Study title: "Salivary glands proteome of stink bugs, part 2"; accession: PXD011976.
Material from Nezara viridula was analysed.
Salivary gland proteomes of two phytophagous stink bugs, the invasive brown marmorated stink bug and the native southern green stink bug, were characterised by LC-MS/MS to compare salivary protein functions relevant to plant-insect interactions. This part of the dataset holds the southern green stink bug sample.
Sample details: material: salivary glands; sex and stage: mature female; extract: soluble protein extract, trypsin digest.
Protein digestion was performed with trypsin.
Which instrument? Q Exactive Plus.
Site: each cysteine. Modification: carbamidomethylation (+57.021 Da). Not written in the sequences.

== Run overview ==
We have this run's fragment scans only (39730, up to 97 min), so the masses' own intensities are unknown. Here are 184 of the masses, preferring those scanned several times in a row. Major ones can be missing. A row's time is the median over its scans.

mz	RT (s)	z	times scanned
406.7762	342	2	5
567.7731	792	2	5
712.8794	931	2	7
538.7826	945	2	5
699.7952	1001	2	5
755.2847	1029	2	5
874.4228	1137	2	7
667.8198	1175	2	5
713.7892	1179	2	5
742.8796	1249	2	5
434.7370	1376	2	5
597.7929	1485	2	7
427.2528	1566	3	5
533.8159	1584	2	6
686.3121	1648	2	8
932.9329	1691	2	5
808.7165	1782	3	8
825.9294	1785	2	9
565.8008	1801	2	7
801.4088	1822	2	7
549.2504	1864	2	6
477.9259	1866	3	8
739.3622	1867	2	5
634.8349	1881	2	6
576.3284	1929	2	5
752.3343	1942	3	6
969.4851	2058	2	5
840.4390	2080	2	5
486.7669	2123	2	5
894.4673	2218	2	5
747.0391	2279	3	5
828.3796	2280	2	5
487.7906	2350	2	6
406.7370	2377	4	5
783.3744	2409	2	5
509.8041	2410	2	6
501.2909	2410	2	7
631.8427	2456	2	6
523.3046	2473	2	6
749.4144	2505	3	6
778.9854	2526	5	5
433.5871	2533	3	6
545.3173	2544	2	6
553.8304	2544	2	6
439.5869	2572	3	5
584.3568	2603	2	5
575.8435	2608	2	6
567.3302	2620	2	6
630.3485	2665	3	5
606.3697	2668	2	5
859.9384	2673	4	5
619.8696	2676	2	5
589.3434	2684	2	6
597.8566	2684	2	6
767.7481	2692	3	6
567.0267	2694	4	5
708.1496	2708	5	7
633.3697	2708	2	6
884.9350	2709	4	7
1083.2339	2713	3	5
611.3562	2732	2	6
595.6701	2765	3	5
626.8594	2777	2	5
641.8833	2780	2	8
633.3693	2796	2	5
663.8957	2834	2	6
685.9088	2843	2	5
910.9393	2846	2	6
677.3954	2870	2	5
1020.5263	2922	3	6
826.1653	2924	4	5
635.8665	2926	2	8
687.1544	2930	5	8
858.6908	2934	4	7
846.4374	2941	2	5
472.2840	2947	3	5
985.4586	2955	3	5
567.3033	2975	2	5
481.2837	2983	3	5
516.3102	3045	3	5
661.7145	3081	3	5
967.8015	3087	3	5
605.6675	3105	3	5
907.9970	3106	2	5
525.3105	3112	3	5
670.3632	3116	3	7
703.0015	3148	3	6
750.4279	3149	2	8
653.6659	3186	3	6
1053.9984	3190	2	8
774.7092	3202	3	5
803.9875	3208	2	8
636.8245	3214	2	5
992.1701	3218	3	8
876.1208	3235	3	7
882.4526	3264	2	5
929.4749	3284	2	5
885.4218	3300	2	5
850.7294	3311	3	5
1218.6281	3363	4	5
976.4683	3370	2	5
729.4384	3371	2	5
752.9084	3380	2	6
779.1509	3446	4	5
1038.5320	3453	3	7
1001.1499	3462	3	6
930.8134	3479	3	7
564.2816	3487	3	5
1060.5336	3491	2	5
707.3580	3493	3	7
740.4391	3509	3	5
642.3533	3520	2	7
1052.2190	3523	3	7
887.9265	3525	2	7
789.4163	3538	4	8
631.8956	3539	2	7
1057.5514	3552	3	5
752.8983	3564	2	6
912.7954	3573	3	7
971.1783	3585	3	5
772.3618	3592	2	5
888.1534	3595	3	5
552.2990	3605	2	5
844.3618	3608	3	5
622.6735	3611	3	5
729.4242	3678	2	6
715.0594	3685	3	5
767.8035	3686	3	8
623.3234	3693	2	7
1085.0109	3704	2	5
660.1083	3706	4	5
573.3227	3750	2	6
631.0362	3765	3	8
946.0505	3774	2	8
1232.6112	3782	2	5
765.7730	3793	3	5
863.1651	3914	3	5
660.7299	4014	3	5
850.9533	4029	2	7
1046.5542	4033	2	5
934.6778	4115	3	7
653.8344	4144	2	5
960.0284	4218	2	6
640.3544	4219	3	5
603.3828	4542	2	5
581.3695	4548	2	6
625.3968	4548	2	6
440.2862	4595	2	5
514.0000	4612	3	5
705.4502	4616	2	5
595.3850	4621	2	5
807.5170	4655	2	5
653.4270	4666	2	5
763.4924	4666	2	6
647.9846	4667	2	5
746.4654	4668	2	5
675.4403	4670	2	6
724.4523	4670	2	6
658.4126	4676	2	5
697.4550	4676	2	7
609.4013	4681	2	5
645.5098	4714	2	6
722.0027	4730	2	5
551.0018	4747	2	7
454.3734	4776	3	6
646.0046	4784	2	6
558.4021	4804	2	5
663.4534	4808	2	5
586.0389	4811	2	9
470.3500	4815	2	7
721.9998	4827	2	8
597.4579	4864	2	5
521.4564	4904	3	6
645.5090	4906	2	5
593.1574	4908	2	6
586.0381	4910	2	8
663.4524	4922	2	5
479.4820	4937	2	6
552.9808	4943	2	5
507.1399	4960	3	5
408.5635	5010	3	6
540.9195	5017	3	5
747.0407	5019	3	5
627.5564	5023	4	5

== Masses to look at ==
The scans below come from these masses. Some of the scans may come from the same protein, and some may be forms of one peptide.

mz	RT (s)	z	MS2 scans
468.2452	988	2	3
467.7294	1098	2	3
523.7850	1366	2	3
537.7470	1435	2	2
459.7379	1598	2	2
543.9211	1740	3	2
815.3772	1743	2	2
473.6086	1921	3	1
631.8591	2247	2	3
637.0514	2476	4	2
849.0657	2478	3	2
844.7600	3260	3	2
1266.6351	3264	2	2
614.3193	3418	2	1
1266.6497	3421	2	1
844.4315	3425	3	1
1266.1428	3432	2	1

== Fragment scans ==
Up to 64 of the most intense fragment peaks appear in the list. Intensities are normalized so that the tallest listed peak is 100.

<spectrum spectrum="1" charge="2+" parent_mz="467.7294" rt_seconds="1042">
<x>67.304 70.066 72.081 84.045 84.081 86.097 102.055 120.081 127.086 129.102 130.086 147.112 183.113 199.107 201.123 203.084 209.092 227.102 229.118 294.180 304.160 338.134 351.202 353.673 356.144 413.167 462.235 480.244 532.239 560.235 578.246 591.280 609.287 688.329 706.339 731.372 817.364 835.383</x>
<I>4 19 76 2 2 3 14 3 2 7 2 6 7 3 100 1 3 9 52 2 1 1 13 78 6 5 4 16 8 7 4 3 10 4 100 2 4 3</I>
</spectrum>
Best candidate: VEPEEGFK (prob. 0.99)
Explained peaks:
706.339: y6
201.123: a2
353.673: y6^2+
72.081: Imm-V
229.118: b2
70.066: Imm-P
480.244: y4
102.055: Imm-E
351.202: y3
609.287: y5
227.102: internal EP
129.102: y1-H2O
560.235: internal PEEGF
356.144: internal EPE
147.112: y1
413.167: internal PEEG
462.235: y4-H2O
688.329: y6-H2O
817.364: y7-H2O
209.092: internal EP-H2O
199.107: internal EP-CO
591.280: y5-H2O
835.383: y7
120.081: Imm-F
84.081: Imm-K-NH3
294.180: y2
84.045: Imm-E-H2O
130.086: y1-NH3
338.134: internal EPE-H2O

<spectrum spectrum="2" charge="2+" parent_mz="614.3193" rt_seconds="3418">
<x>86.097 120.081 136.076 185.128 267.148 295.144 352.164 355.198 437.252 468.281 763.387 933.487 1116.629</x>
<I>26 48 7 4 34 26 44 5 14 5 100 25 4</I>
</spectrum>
Best candidate: FFGIPAWSFR (prob. 0.75)
Explained peaks:
763.387: y6
120.081: Imm-F
352.164: b3
267.148: a2
86.097: Imm-L/I
295.144: b2
933.487: y8

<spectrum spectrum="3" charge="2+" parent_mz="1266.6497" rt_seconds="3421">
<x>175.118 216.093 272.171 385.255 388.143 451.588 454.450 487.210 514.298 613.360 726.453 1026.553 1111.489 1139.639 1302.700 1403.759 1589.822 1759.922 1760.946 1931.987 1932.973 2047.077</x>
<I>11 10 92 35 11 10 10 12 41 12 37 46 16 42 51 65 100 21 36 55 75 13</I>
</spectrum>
Best candidate: VSNGEIGDGLWTYINGELVEIPR via the M+1 peak (prob. 0.98)
Explained peaks:
1589.822: y13
272.171: y2
1403.759: y12
1931.987: y17
1302.700: y11
1026.553: y9
1139.639: y10
514.298: y4
726.453: y6
385.255: y3
1759.922: y15
1111.489: b11-NH3
613.360: y5
487.210: b5
175.118: y1
388.143: internal SNGE

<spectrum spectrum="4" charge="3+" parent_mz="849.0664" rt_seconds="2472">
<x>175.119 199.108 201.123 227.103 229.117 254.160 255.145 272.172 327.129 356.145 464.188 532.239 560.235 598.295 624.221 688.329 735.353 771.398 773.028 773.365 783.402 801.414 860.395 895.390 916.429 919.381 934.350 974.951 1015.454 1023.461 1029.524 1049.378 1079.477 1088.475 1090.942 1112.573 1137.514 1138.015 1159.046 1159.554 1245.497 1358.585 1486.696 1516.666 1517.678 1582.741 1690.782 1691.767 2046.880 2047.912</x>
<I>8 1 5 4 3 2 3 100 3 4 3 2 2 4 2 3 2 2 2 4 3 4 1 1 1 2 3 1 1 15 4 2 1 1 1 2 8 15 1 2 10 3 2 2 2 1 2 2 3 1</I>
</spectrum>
Best candidate: VEPEEGFKLPVDFYCHPNDPR (prob. 0.90)
Explained peaks:
272.172: y2
1138.015: b19^2+ isotope
1137.514: b19^2+
175.119: y1
201.123: a2
356.145: internal EPE
598.295: y5
773.365: y19^3+ isotope
227.103: internal EP
1029.524: b9
688.329: internal PEEGFK
464.188: internal HPND
229.117: b2
327.129: internal PND
255.145: y2-NH3
1159.554: y19^2+ isotope
1517.678: y12 isotope
254.160: y2-H2O
1516.666: y12
773.028: y19^3+
735.353: y6
560.235: internal PEEGF
199.108: internal EP-CO
895.390: y7
1159.046: y19^2+

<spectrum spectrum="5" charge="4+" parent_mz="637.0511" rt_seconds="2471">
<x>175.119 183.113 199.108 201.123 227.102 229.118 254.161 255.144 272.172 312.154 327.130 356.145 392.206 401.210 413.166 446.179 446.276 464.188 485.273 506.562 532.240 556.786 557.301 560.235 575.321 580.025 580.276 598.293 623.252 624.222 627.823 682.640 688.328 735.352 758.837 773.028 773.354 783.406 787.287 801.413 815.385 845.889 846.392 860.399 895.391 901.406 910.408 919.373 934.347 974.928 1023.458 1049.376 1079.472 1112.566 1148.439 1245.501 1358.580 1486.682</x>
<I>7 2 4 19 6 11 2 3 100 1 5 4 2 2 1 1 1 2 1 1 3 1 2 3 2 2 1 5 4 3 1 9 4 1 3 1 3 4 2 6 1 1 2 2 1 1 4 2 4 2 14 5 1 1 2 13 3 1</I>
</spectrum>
Same neutral mass as scan 4, in a different charge state and at about the same time. The peaks in common include that scan's b2, y1, y2, y5, y6, y7 and y19^3+.
Best candidate: VEPEEGFKLPVDFYCHPNDPR (prob. 0.90)
Explained peaks:
272.172: y2
201.123: a2
229.118: b2
175.119: y1
227.102: internal EP
327.130: internal PND
598.293: y5
688.328: internal PEEGFK
199.108: internal EP-CO
356.145: internal EPE
758.837: y12^2+
560.235: internal PEEGF
255.144: y2-NH3
464.188: internal HPND
254.161: y2-H2O
580.025: y19^4+
773.028: y19^3+
735.352: y6
895.391: y7
312.154: internal PVD
580.276: y19^4+ isotope
446.276: internal GFKL
815.385: y13^2+
413.166: internal PEEG

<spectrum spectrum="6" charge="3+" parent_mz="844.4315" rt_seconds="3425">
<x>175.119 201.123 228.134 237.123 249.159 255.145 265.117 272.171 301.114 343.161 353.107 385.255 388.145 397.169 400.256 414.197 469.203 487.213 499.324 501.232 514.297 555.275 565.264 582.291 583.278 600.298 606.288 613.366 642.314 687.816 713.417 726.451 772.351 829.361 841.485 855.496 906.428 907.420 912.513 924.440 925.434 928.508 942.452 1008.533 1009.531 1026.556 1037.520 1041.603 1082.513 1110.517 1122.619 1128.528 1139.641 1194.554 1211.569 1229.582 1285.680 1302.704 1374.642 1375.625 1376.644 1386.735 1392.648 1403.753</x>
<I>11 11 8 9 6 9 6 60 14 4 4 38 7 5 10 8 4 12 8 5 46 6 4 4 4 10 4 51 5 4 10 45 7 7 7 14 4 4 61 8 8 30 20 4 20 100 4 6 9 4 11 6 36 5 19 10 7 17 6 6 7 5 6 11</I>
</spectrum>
Best candidate: VSNGEIGDGLWTYINGELVEIPR (prob. 0.99)
Explained peaks:
1026.556: y9
912.513: y8
272.171: y2
613.366: y5
514.297: y4
726.451: y6
385.255: y3
1139.641: y10
1009.531: y9-NH3
942.452: b10
1211.569: b12-H2O
1302.704: y11
301.114: internal NGE
855.496: y7
487.213: b5
1403.753: y12
1122.619: y10-NH3
175.119: y1
600.298: b6
1229.582: b12
237.123: internal TY-CO
255.145: y2-NH3
414.197: internal NGEI
924.440: b10-H2O
228.134: internal IN
1285.680: y11-NH3
829.361: b9
772.351: b8
388.145: internal SNGE
1374.642: b13-H2O
1375.625: b13-NH3
1392.648: b13
1128.528: b11
265.117: internal TY
1386.735: y12-NH3
469.203: b5-H2O
343.161: internal IGDG
582.291: b6-H2O
1110.517: b11-H2O

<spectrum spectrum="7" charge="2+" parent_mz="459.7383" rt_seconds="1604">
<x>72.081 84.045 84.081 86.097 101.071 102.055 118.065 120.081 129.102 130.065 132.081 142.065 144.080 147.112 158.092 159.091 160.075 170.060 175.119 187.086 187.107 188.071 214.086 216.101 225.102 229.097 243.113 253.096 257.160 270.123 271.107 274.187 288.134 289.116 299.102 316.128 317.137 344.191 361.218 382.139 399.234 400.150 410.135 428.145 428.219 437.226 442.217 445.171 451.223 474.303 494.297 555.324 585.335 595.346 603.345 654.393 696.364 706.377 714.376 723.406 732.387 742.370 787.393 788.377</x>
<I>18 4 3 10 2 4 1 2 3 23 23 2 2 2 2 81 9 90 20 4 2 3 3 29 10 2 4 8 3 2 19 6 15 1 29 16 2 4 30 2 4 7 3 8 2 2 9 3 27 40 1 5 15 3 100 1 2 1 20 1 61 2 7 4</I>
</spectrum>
Best candidate: WEELSVR (prob. 0.99)
Explained peaks:
603.345: y5
159.091: Imm-W
732.387: y6
474.303: y4
361.218: y3
451.223: precursor-NH3^2+
714.376: y6-H2O
175.119: y1
72.081: Imm-V
316.128: b2
288.134: a2
585.335: y5-H2O
86.097: Imm-L/I
274.187: y2
344.191: y3-NH3
84.045: Imm-E-H2O
102.055: Imm-E
445.171: b3
257.160: y2-NH3
158.092: y1-NH3
187.107: internal SV

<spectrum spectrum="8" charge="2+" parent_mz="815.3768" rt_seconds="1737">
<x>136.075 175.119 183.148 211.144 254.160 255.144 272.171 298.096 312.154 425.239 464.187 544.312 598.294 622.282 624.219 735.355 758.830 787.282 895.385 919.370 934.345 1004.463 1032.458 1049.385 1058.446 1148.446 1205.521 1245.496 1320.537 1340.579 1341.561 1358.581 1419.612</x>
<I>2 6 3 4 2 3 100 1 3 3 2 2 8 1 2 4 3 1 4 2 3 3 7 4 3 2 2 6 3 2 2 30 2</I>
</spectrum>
Against scan 5, this peptide measures about 915.44 Da lighter. Recurring here: that scan's y1, y2, y5, y6 and y12^2+.
Best candidate: LPVDFYCHPNDPR (prob. 0.99)
Explained peaks:
272.171: y2
1358.581: b11
598.294: y5
1032.458: b8
175.119: y1
735.355: y6
211.144: b2
758.830: y12^2+
1058.446: y8
1004.463: a8
312.154: internal PVD
183.148: a2
255.144: y2-NH3
1320.537: y10
425.239: b4
1205.521: y9
1419.612: y11
1341.561: b11-NH3
464.187: internal HPND
136.075: Imm-Y
1340.579: b11-H2O
254.160: y2-H2O
622.282: b10^2+
298.096: internal CH

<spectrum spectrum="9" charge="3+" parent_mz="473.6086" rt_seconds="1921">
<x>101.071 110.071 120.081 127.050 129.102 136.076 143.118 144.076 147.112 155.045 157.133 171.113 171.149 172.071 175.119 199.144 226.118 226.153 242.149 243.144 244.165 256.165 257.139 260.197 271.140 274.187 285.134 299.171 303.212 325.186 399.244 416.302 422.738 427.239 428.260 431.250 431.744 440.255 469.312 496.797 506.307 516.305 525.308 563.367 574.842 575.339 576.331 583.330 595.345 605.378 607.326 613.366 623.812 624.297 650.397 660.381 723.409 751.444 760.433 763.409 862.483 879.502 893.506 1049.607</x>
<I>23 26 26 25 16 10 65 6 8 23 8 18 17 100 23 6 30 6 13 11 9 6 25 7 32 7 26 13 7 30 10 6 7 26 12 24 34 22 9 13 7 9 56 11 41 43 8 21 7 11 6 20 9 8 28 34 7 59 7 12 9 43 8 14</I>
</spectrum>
Best candidate: no reliable match

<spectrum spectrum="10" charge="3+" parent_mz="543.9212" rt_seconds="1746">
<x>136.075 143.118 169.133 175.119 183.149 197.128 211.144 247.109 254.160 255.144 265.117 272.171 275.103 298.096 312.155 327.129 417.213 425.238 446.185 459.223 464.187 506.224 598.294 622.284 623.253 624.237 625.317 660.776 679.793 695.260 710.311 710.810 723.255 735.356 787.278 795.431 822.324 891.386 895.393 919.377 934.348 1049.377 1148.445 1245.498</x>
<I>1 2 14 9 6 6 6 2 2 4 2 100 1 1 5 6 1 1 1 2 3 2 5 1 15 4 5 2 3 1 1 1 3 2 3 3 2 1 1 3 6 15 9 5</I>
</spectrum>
Same neutral mass as scan 8, at another charge and at about the same time. Recurring here: that scan's b2, b4, b10^2+, y1, y2, y5 and y6.
Best candidate: LPVDFYCHPNDPR (prob. 0.99)
Explained peaks:
272.171: y2
169.133: internal PV-CO
175.119: y1
327.129: internal PND
211.144: b2
183.149: a2
197.128: internal PV
598.294: y5
312.155: internal PVD
255.144: y2-NH3
679.793: b11^2+
464.187: internal HPND
660.776: y10^2+
254.160: y2-H2O
506.224: y12^3+
735.356: y6
459.223: internal PVDF
710.810: y11^2+ isotope
425.238: b4
136.075: Imm-Y
710.311: y11^2+
895.393: b7
298.096: internal CH
622.284: b10^2+

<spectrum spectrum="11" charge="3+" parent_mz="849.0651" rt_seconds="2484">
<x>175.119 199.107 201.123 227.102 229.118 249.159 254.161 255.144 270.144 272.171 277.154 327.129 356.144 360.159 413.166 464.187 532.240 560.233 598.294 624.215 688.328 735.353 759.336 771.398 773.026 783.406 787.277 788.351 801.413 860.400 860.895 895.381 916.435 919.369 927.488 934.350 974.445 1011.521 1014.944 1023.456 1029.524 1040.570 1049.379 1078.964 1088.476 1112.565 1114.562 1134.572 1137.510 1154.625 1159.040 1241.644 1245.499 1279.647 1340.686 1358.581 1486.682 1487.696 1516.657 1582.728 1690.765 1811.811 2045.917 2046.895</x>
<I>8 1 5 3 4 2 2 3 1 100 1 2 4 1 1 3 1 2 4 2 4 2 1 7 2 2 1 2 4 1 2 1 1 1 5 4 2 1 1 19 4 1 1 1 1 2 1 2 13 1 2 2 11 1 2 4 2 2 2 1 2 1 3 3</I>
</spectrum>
The same neutral mass as scan 5, at another charge and at about the same time. The peaks in common include scan 5's b2, y1, y2, y5, y6, y7 and y19^3+.
Best candidate: VEPEEGFKLPVDFYCHPNDPR (prob. 0.99)
Explained peaks:
272.171: y2
1137.510: b19^2+
175.119: y1
201.123: a2
598.294: y5
356.144: internal EPE
688.328: internal PEEGFK
229.118: b2
1029.524: b9
227.102: internal EP
464.187: internal HPND
255.144: y2-NH3
1159.040: y19^2+
773.026: y19^3+
327.129: internal PND
735.353: y6
1516.657: y12
788.351: b7
254.161: y2-H2O
560.233: internal PEEGF
974.445: b16^2+
895.381: y7
199.107: internal EP-CO
916.435: b8
413.166: internal PEEG
1011.521: b9-H2O

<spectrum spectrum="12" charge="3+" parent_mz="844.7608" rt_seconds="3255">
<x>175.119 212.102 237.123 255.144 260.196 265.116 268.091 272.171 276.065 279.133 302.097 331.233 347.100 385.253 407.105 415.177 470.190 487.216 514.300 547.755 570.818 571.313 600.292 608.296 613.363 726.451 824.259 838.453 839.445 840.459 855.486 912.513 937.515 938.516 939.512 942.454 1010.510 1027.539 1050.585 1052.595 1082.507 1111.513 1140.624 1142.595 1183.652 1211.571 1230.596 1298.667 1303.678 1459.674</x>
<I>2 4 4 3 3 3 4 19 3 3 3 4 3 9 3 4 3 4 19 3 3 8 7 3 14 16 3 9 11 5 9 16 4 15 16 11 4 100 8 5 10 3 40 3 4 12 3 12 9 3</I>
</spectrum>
Compared with scan 6, the neutral mass is about 0.99 Da heavier. Shared peaks include that scan's y1, y2, y3, y4, y5, y6, y7 and y8. Shifted by that mass: scan 6's y9 to 1027.539, y10 to 1140.624, y11 to 1303.678.
Best candidate: VSNGEIGDGLWTYIN(+0.98)GELVEIPR (prob. 0.99)
Explained peaks:
1027.539: y9
1140.624: y10
514.300: y4
272.171: y2
726.451: y6
912.513: y8
613.363: y5
1211.571: b12-H2O
942.454: b10
1303.678: y11
838.453: y7-NH3
855.486: y7
385.253: y3
600.292: b6
237.123: internal TY-CO
1010.510: y9-NH3
487.216: b5
265.116: internal TY
255.144: y2-NH3
302.097: internal N(+0.98)GE
570.818: y10^2+
1111.513: b11-NH3
470.190: b5-NH3
175.119: y1

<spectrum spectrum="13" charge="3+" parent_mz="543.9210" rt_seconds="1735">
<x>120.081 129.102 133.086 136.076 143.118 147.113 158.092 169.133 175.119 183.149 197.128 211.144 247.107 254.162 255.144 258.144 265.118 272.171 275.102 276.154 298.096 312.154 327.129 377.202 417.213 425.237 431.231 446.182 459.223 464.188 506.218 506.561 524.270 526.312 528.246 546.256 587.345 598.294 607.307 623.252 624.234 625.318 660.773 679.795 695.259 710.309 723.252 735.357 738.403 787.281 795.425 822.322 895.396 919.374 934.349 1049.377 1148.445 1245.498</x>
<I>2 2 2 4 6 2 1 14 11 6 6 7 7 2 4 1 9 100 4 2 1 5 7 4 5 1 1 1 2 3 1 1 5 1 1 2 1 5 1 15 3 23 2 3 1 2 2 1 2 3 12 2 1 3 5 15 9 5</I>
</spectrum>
Same precursor as scan 10 and at about the same time. Recurring here: scan 10's b4, b7, b11^2+, y1, y2, y5, y10^2+ and y11^2+.
Best candidate: LPVDFYCHPNDPR (prob. 0.99)
Explained peaks:
272.171: y2
169.133: internal PV-CO
175.119: y1
211.144: b2
327.129: internal PND
183.149: a2
197.128: internal PV
598.294: y5
312.154: internal PVD
136.076: Imm-Y
255.144: y2-NH3
679.795: b11^2+
464.188: internal HPND
120.081: Imm-F
254.162: y2-H2O
660.773: y10^2+
459.223: internal PVDF
710.309: y11^2+
425.237: b4
158.092: y1-NH3
895.396: b7
298.096: internal CH

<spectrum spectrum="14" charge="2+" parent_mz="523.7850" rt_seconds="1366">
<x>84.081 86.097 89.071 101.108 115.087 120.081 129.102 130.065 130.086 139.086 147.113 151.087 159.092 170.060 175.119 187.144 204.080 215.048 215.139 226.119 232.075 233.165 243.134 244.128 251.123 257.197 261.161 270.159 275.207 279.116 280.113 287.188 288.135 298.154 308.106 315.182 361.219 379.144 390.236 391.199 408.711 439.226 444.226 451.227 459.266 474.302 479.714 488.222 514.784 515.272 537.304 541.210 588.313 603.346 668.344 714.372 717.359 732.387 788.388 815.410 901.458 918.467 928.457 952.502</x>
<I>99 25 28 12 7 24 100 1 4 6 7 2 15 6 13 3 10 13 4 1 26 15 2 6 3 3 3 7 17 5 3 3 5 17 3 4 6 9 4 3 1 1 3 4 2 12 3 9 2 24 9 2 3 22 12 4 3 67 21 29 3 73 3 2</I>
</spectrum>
Compared with scan 7, the neutral mass is about 128.09 Da heavier. Recurring here: scan 7's y1, y3, y4, y5 and y6. Shifted by that mass: scan 7's b2 to 444.226 (b3 here).
Best candidate: KWEELSVR (prob. 0.99)
Explained peaks:
84.081: Imm-K-NH3
918.467: y7
732.387: y6
86.097: Imm-L/I
515.272: precursor-NH3^2+
603.346: y5
298.154: b2-NH3
159.092: Imm-W
175.119: y1
668.344: b5-H2O
474.302: y4
101.108: a1
361.219: y3
714.372: y6-H2O
315.182: b2
451.227: y7-NH3^2+
287.188: a2
444.226: b3
514.784: precursor-H2O^2+
Apparently also in the isolation window: ACFMFDKK (2+), giving y1 147.113, b2 232.075, y2 275.207, b3 379.144, y3 390.236, y4 537.304, y6 815.410

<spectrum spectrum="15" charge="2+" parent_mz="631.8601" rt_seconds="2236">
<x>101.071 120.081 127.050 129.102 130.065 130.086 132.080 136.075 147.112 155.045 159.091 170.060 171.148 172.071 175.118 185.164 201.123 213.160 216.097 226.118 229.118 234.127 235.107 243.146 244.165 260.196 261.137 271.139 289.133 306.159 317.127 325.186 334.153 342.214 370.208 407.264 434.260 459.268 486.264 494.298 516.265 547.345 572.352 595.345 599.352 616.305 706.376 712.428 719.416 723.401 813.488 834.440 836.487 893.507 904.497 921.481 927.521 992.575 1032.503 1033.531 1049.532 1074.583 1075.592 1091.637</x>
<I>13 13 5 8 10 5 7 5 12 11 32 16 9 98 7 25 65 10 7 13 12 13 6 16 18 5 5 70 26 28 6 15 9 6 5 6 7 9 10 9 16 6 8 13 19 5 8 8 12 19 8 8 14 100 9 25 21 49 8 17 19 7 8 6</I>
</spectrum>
Best candidate: GNVVGIQTSFLK (prob. 0.99)
Explained peaks:
893.507: y8
172.071: b2
271.139: b3
992.575: y9
723.401: y6
243.146: a3
836.487: y7
595.345: y5
101.071: Imm-Q
120.081: Imm-F
147.112: y1
155.045: b2-NH3
494.298: y4
706.376: y6-NH3
129.102: y1-H2O
407.264: y3
235.107: internal SF
1091.637: y10
342.214: a4
260.196: y2
130.086: y1-NH3
370.208: b4

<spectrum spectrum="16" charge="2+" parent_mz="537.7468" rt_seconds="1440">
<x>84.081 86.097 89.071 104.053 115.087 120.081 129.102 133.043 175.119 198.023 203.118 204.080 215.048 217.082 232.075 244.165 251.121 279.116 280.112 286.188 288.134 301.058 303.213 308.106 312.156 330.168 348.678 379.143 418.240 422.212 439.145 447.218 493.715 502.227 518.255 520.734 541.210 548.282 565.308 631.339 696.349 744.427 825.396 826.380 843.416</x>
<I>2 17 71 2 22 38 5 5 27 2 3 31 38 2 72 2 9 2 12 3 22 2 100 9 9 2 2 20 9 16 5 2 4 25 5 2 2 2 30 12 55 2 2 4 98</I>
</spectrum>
Best candidate: ACFMFDKR (prob. 0.99)
Explained peaks:
303.213: y2
843.416: y6
232.075: b2
696.349: y5
120.081: Imm-F
204.080: a2
565.308: y4
175.119: y1
502.227: y7^2+
379.143: b3
422.212: y6^2+
280.112: internal CF-CO
308.106: internal CF
251.121: internal FM-CO
418.240: y3
133.043: Imm-C(cam)
439.145: internal CFM
493.715: y7-NH3^2+
286.188: y2-NH3
541.210: internal FMFD
279.116: internal FM
104.053: Imm-M
548.282: y4-NH3
348.678: y5^2+
84.081: Imm-K-NH3

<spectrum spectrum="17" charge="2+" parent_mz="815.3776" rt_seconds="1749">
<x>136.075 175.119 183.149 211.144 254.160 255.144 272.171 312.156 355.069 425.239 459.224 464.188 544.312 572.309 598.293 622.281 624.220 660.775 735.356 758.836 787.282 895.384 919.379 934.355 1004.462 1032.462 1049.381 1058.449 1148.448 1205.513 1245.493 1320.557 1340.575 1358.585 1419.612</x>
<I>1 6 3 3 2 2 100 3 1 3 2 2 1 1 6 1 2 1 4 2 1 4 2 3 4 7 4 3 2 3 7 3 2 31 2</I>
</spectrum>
The same neutral mass as scan 13, at another charge and at about the same time. Recurring here: scan 13's b2, b4, y1, y2, y5 and y10^2+.
Best candidate: LPVDFYCHPNDPR (prob. 0.99)
Explained peaks:
272.171: y2
1358.585: b11
1032.462: b8
175.119: y1
598.293: y5
1004.462: a8
735.356: y6
312.156: internal PVD
1058.449: y8
211.144: b2
425.239: b4
183.149: a2
1205.513: y9
758.836: y12^2+
255.144: y2-NH3
1419.612: y11
459.224: internal PVDF
1340.575: b11-H2O
254.160: y2-H2O
464.188: internal HPND
572.309: b5
544.312: a5
660.775: y10^2+
136.075: Imm-Y
622.281: b10^2+

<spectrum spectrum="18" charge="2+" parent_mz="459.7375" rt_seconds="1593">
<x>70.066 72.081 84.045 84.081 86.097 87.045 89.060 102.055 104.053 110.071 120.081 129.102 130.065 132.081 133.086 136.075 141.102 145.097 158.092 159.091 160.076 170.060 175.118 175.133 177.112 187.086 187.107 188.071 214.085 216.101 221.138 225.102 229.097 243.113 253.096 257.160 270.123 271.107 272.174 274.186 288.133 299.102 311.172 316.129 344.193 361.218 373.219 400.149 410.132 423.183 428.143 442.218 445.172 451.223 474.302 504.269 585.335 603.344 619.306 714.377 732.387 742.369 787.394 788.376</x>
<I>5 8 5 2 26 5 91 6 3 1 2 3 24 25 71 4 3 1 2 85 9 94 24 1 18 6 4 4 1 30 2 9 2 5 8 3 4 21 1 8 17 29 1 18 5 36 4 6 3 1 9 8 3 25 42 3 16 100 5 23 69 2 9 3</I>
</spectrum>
Same precursor as scan 7 and at about the same time. Shared peaks include that scan's b2, b3, y1, y2, y3, y4, y5 and y6.
Best candidate: WEELSVR (prob. 0.99)
Explained peaks:
603.344: y5
159.091: Imm-W
732.387: y6
474.302: y4
361.218: y3
86.097: Imm-L/I
451.223: precursor-NH3^2+
175.118: y1
714.377: y6-H2O
316.129: b2
288.133: a2
585.335: y5-H2O
72.081: Imm-V
274.186: y2
102.055: Imm-E
84.045: Imm-E-H2O
344.193: y3-NH3
187.107: internal SV
445.172: b3
257.160: y2-NH3
158.092: y1-NH3

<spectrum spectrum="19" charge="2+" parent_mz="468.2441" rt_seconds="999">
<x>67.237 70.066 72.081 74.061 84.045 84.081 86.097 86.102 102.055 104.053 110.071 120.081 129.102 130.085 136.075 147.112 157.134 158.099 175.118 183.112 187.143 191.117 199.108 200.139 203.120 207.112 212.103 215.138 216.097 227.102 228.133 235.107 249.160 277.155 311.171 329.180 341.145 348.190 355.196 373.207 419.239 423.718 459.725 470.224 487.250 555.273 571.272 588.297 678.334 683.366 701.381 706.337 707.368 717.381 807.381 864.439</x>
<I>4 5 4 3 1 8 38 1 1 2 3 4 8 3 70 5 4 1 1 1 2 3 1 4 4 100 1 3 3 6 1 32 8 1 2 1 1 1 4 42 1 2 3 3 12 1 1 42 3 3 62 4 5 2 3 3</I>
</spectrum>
Best candidate: AYITNPEK (prob. 0.99)
Explained peaks:
207.112: a2
136.075: Imm-Y
701.381: y6
373.207: y3
588.297: y5
86.097: Imm-L/I
235.107: b2
487.250: y4
129.102: y1-H2O
84.081: Imm-K-NH3
249.160: internal YI-CO
227.102: internal PE
147.112: y1
70.066: Imm-P
355.196: y3-H2O
864.439: y7
470.224: y4-NH3
683.366: y6-H2O
215.138: internal IT
216.097: internal TN
74.061: Imm-T
130.085: y1-NH3
311.171: internal ITN-H2O
187.143: internal IT-CO
423.718: y7-H2O^2+
199.108: internal PE-CO
571.272: y5-NH3
277.155: internal YI
329.180: internal ITN
102.055: Imm-E
348.190: b3
84.045: Imm-E-H2O
341.145: internal NPE
212.103: internal NP

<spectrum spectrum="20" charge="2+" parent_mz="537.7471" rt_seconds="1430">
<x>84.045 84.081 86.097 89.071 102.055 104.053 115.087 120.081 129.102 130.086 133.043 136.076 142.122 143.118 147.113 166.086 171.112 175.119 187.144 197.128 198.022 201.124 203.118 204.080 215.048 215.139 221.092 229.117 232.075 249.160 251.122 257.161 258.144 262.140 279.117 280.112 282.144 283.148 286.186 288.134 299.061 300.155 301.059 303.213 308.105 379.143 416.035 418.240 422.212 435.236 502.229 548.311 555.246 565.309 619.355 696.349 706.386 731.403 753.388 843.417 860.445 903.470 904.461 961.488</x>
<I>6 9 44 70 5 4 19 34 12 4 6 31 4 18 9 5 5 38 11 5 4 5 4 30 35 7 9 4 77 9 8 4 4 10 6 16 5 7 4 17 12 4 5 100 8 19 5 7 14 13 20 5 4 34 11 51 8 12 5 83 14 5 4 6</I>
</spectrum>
The same precursor as scan 16 and at about the same time. Shared peaks include that scan's y1, y2, y3, y4, y5, y6, y6^2+ and y7^2+.
Best candidate: ACFMFDKR (prob. 0.99)
Explained peaks:
303.213: y2
843.417: y6
232.075: b2
696.349: y5
175.119: y1
565.309: y4
120.081: Imm-F
204.080: a2
502.229: y7^2+
379.143: b3
280.112: internal CF-CO
422.212: y6^2+
84.081: Imm-K-NH3
251.122: internal FM-CO
308.105: internal CF
418.240: y3
133.043: Imm-C(cam)
279.117: internal FM
286.186: y2-NH3
104.053: Imm-M

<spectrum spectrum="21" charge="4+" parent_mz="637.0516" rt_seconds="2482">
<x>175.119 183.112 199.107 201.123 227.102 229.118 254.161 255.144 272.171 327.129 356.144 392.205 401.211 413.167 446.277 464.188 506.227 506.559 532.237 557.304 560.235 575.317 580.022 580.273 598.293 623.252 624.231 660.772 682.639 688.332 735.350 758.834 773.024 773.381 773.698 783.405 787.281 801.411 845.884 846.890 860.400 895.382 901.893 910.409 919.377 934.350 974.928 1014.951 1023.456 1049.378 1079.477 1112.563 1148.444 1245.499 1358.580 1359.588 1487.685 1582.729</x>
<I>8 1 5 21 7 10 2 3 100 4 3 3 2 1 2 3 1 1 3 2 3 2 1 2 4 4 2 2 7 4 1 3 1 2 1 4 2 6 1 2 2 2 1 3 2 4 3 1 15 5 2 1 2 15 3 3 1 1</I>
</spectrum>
The same neutral mass as scan 4, in a different charge state and at about the same time. Shared peaks include that scan's b2, y1, y2, y5, y6, y7 and y19^3+.
Best candidate: VEPEEGFKLPVDFYCHPNDPR (prob. 0.90)
Explained peaks:
272.171: y2
201.123: a2
229.118: b2
175.119: y1
227.102: internal EP
199.107: internal EP-CO
598.293: y5
688.332: internal PEEGFK
327.129: internal PND
758.834: y12^2+
356.144: internal EPE
255.144: y2-NH3
560.235: internal PEEGF
464.188: internal HPND
254.161: y2-H2O
580.273: y19^4+ isotope
660.772: y10^2+
446.277: internal GFKL
895.382: y7
735.350: y6
506.559: y12^3+ isotope
580.022: y19^4+
773.024: y19^3+
506.227: y12^3+
413.167: internal PEEG

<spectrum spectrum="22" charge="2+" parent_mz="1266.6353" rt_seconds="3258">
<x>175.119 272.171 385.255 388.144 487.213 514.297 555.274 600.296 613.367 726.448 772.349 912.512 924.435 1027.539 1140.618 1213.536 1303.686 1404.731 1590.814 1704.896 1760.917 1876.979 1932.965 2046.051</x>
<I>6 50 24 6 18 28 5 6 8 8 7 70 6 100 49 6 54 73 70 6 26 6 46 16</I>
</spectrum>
Same neutral mass as scan 12, at another charge and at about the same time. Recurring here: scan 12's y3, y4, y5, y6, y8, y9, y10 and y11.
Best candidate: VSNGEIGDGLWTYIN(+0.98)GELVEIPR (prob. 0.99)
Explained peaks:
1027.539: y9
1404.731: y12
912.512: y8
1590.814: y13
1303.686: y11
272.171: y2
1140.618: y10
1932.965: y17
514.297: y4
1760.917: y15
385.255: y3
487.213: b5
2046.051: y18
613.367: y5
726.448: y6
772.349: b8
388.144: internal SNGE
175.119: y1
924.435: b10-H2O
600.296: b6

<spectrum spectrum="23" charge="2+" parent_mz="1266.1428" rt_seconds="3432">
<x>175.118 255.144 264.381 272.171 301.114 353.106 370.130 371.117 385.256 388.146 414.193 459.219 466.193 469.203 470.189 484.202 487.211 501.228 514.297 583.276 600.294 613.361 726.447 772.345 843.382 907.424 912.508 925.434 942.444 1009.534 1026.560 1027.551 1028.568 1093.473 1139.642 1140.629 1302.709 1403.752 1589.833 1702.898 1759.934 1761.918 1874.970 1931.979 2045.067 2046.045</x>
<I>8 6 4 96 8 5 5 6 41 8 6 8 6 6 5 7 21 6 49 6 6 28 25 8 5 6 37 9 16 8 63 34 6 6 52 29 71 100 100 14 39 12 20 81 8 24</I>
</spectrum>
Same neutral mass as scan 6, at another charge and at about the same time. Recurring here: that scan's y4, y5, y6, y8, y9, y10, y11 and y12.
Best candidate: VSNGEIGDGLWTYINGELVEIPR (prob. 0.99)
Explained peaks:
1589.833: y13
1403.752: y12
272.171: y2
1931.979: y17
1302.709: y11
1026.560: y9
1139.642: y10
514.297: y4
385.256: y3
1759.934: y15
912.508: y8
613.361: y5
726.447: y6
487.211: b5
1874.970: y16
942.444: b10
1702.898: y14
925.434: b10-NH3
388.146: internal SNGE
301.114: internal NGE
459.219: a5
772.345: b8
2045.067: y18
175.118: y1
1009.534: y9-NH3
255.144: y2-NH3
600.294: b6
583.276: b6-NH3
469.203: b5-H2O
470.189: b5-NH3

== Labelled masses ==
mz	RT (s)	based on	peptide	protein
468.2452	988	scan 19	AYITNPEK	Uncharacterized protein (A0A9P0H836)
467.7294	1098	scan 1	VEPEEGFK	Uncharacterized protein (A0A9P0H836)
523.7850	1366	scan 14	KWEELSVR	Uncharacterized protein (A0A9P0H836)
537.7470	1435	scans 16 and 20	ACFMFDKR	Uncharacterized protein (A0A9P0H836)
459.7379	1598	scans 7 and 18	WEELSVR	Uncharacterized protein (A0A9P0H836)
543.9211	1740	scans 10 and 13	LPVDFYCHPNDPR	Uncharacterized protein (A0A9P0H836)
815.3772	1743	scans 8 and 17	LPVDFYCHPNDPR	Uncharacterized protein (A0A9P0H836)
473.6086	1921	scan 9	unknown	-
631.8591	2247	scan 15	GNVVGIQTSFLK	Uncharacterized protein (A0A9P0H836)
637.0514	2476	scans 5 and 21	VEPEEGFKLPVDFYCHPNDPR	Uncharacterized protein (A0A9P0H836)
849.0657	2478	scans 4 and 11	VEPEEGFKLPVDFYCHPNDPR	Uncharacterized protein (A0A9P0H836)
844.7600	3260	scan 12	VSNGEIGDGLWTYIN(+0.98)GELVEIPR	Uncharacterized protein (A0A9P0H836)
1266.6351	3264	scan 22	VSNGEIGDGLWTYIN(+0.98)GELVEIPR	Uncharacterized protein (A0A9P0H836)
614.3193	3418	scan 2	FFGIPAWSFR (uncertain)	Uncharacterized protein (A0A9P0H836), if the peptide is right
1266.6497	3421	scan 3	VSNGEIGDGLWTYINGELVEIPR via the M+1 peak	Uncharacterized protein (A0A9P0H836)
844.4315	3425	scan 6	VSNGEIGDGLWTYINGELVEIPR	Uncharacterized protein (A0A9P0H836)
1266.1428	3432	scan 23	VSNGEIGDGLWTYINGELVEIPR	Uncharacterized protein (A0A9P0H836)

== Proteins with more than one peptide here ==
- Scans 1, 3, 4, 5, 6, 7, 8, 10, 11, 12, 13, 14, 15, 16, 17, 18, 19, 20, 21, 22 and 23: 9 peptides of Uncharacterized protein (NEZAVI_LOCUS6971, A0A9P0H836). These scans cover residues 46-53, 80-120, 155-162 and 169-191 of its 320 residues. Scan 2 may belong here too.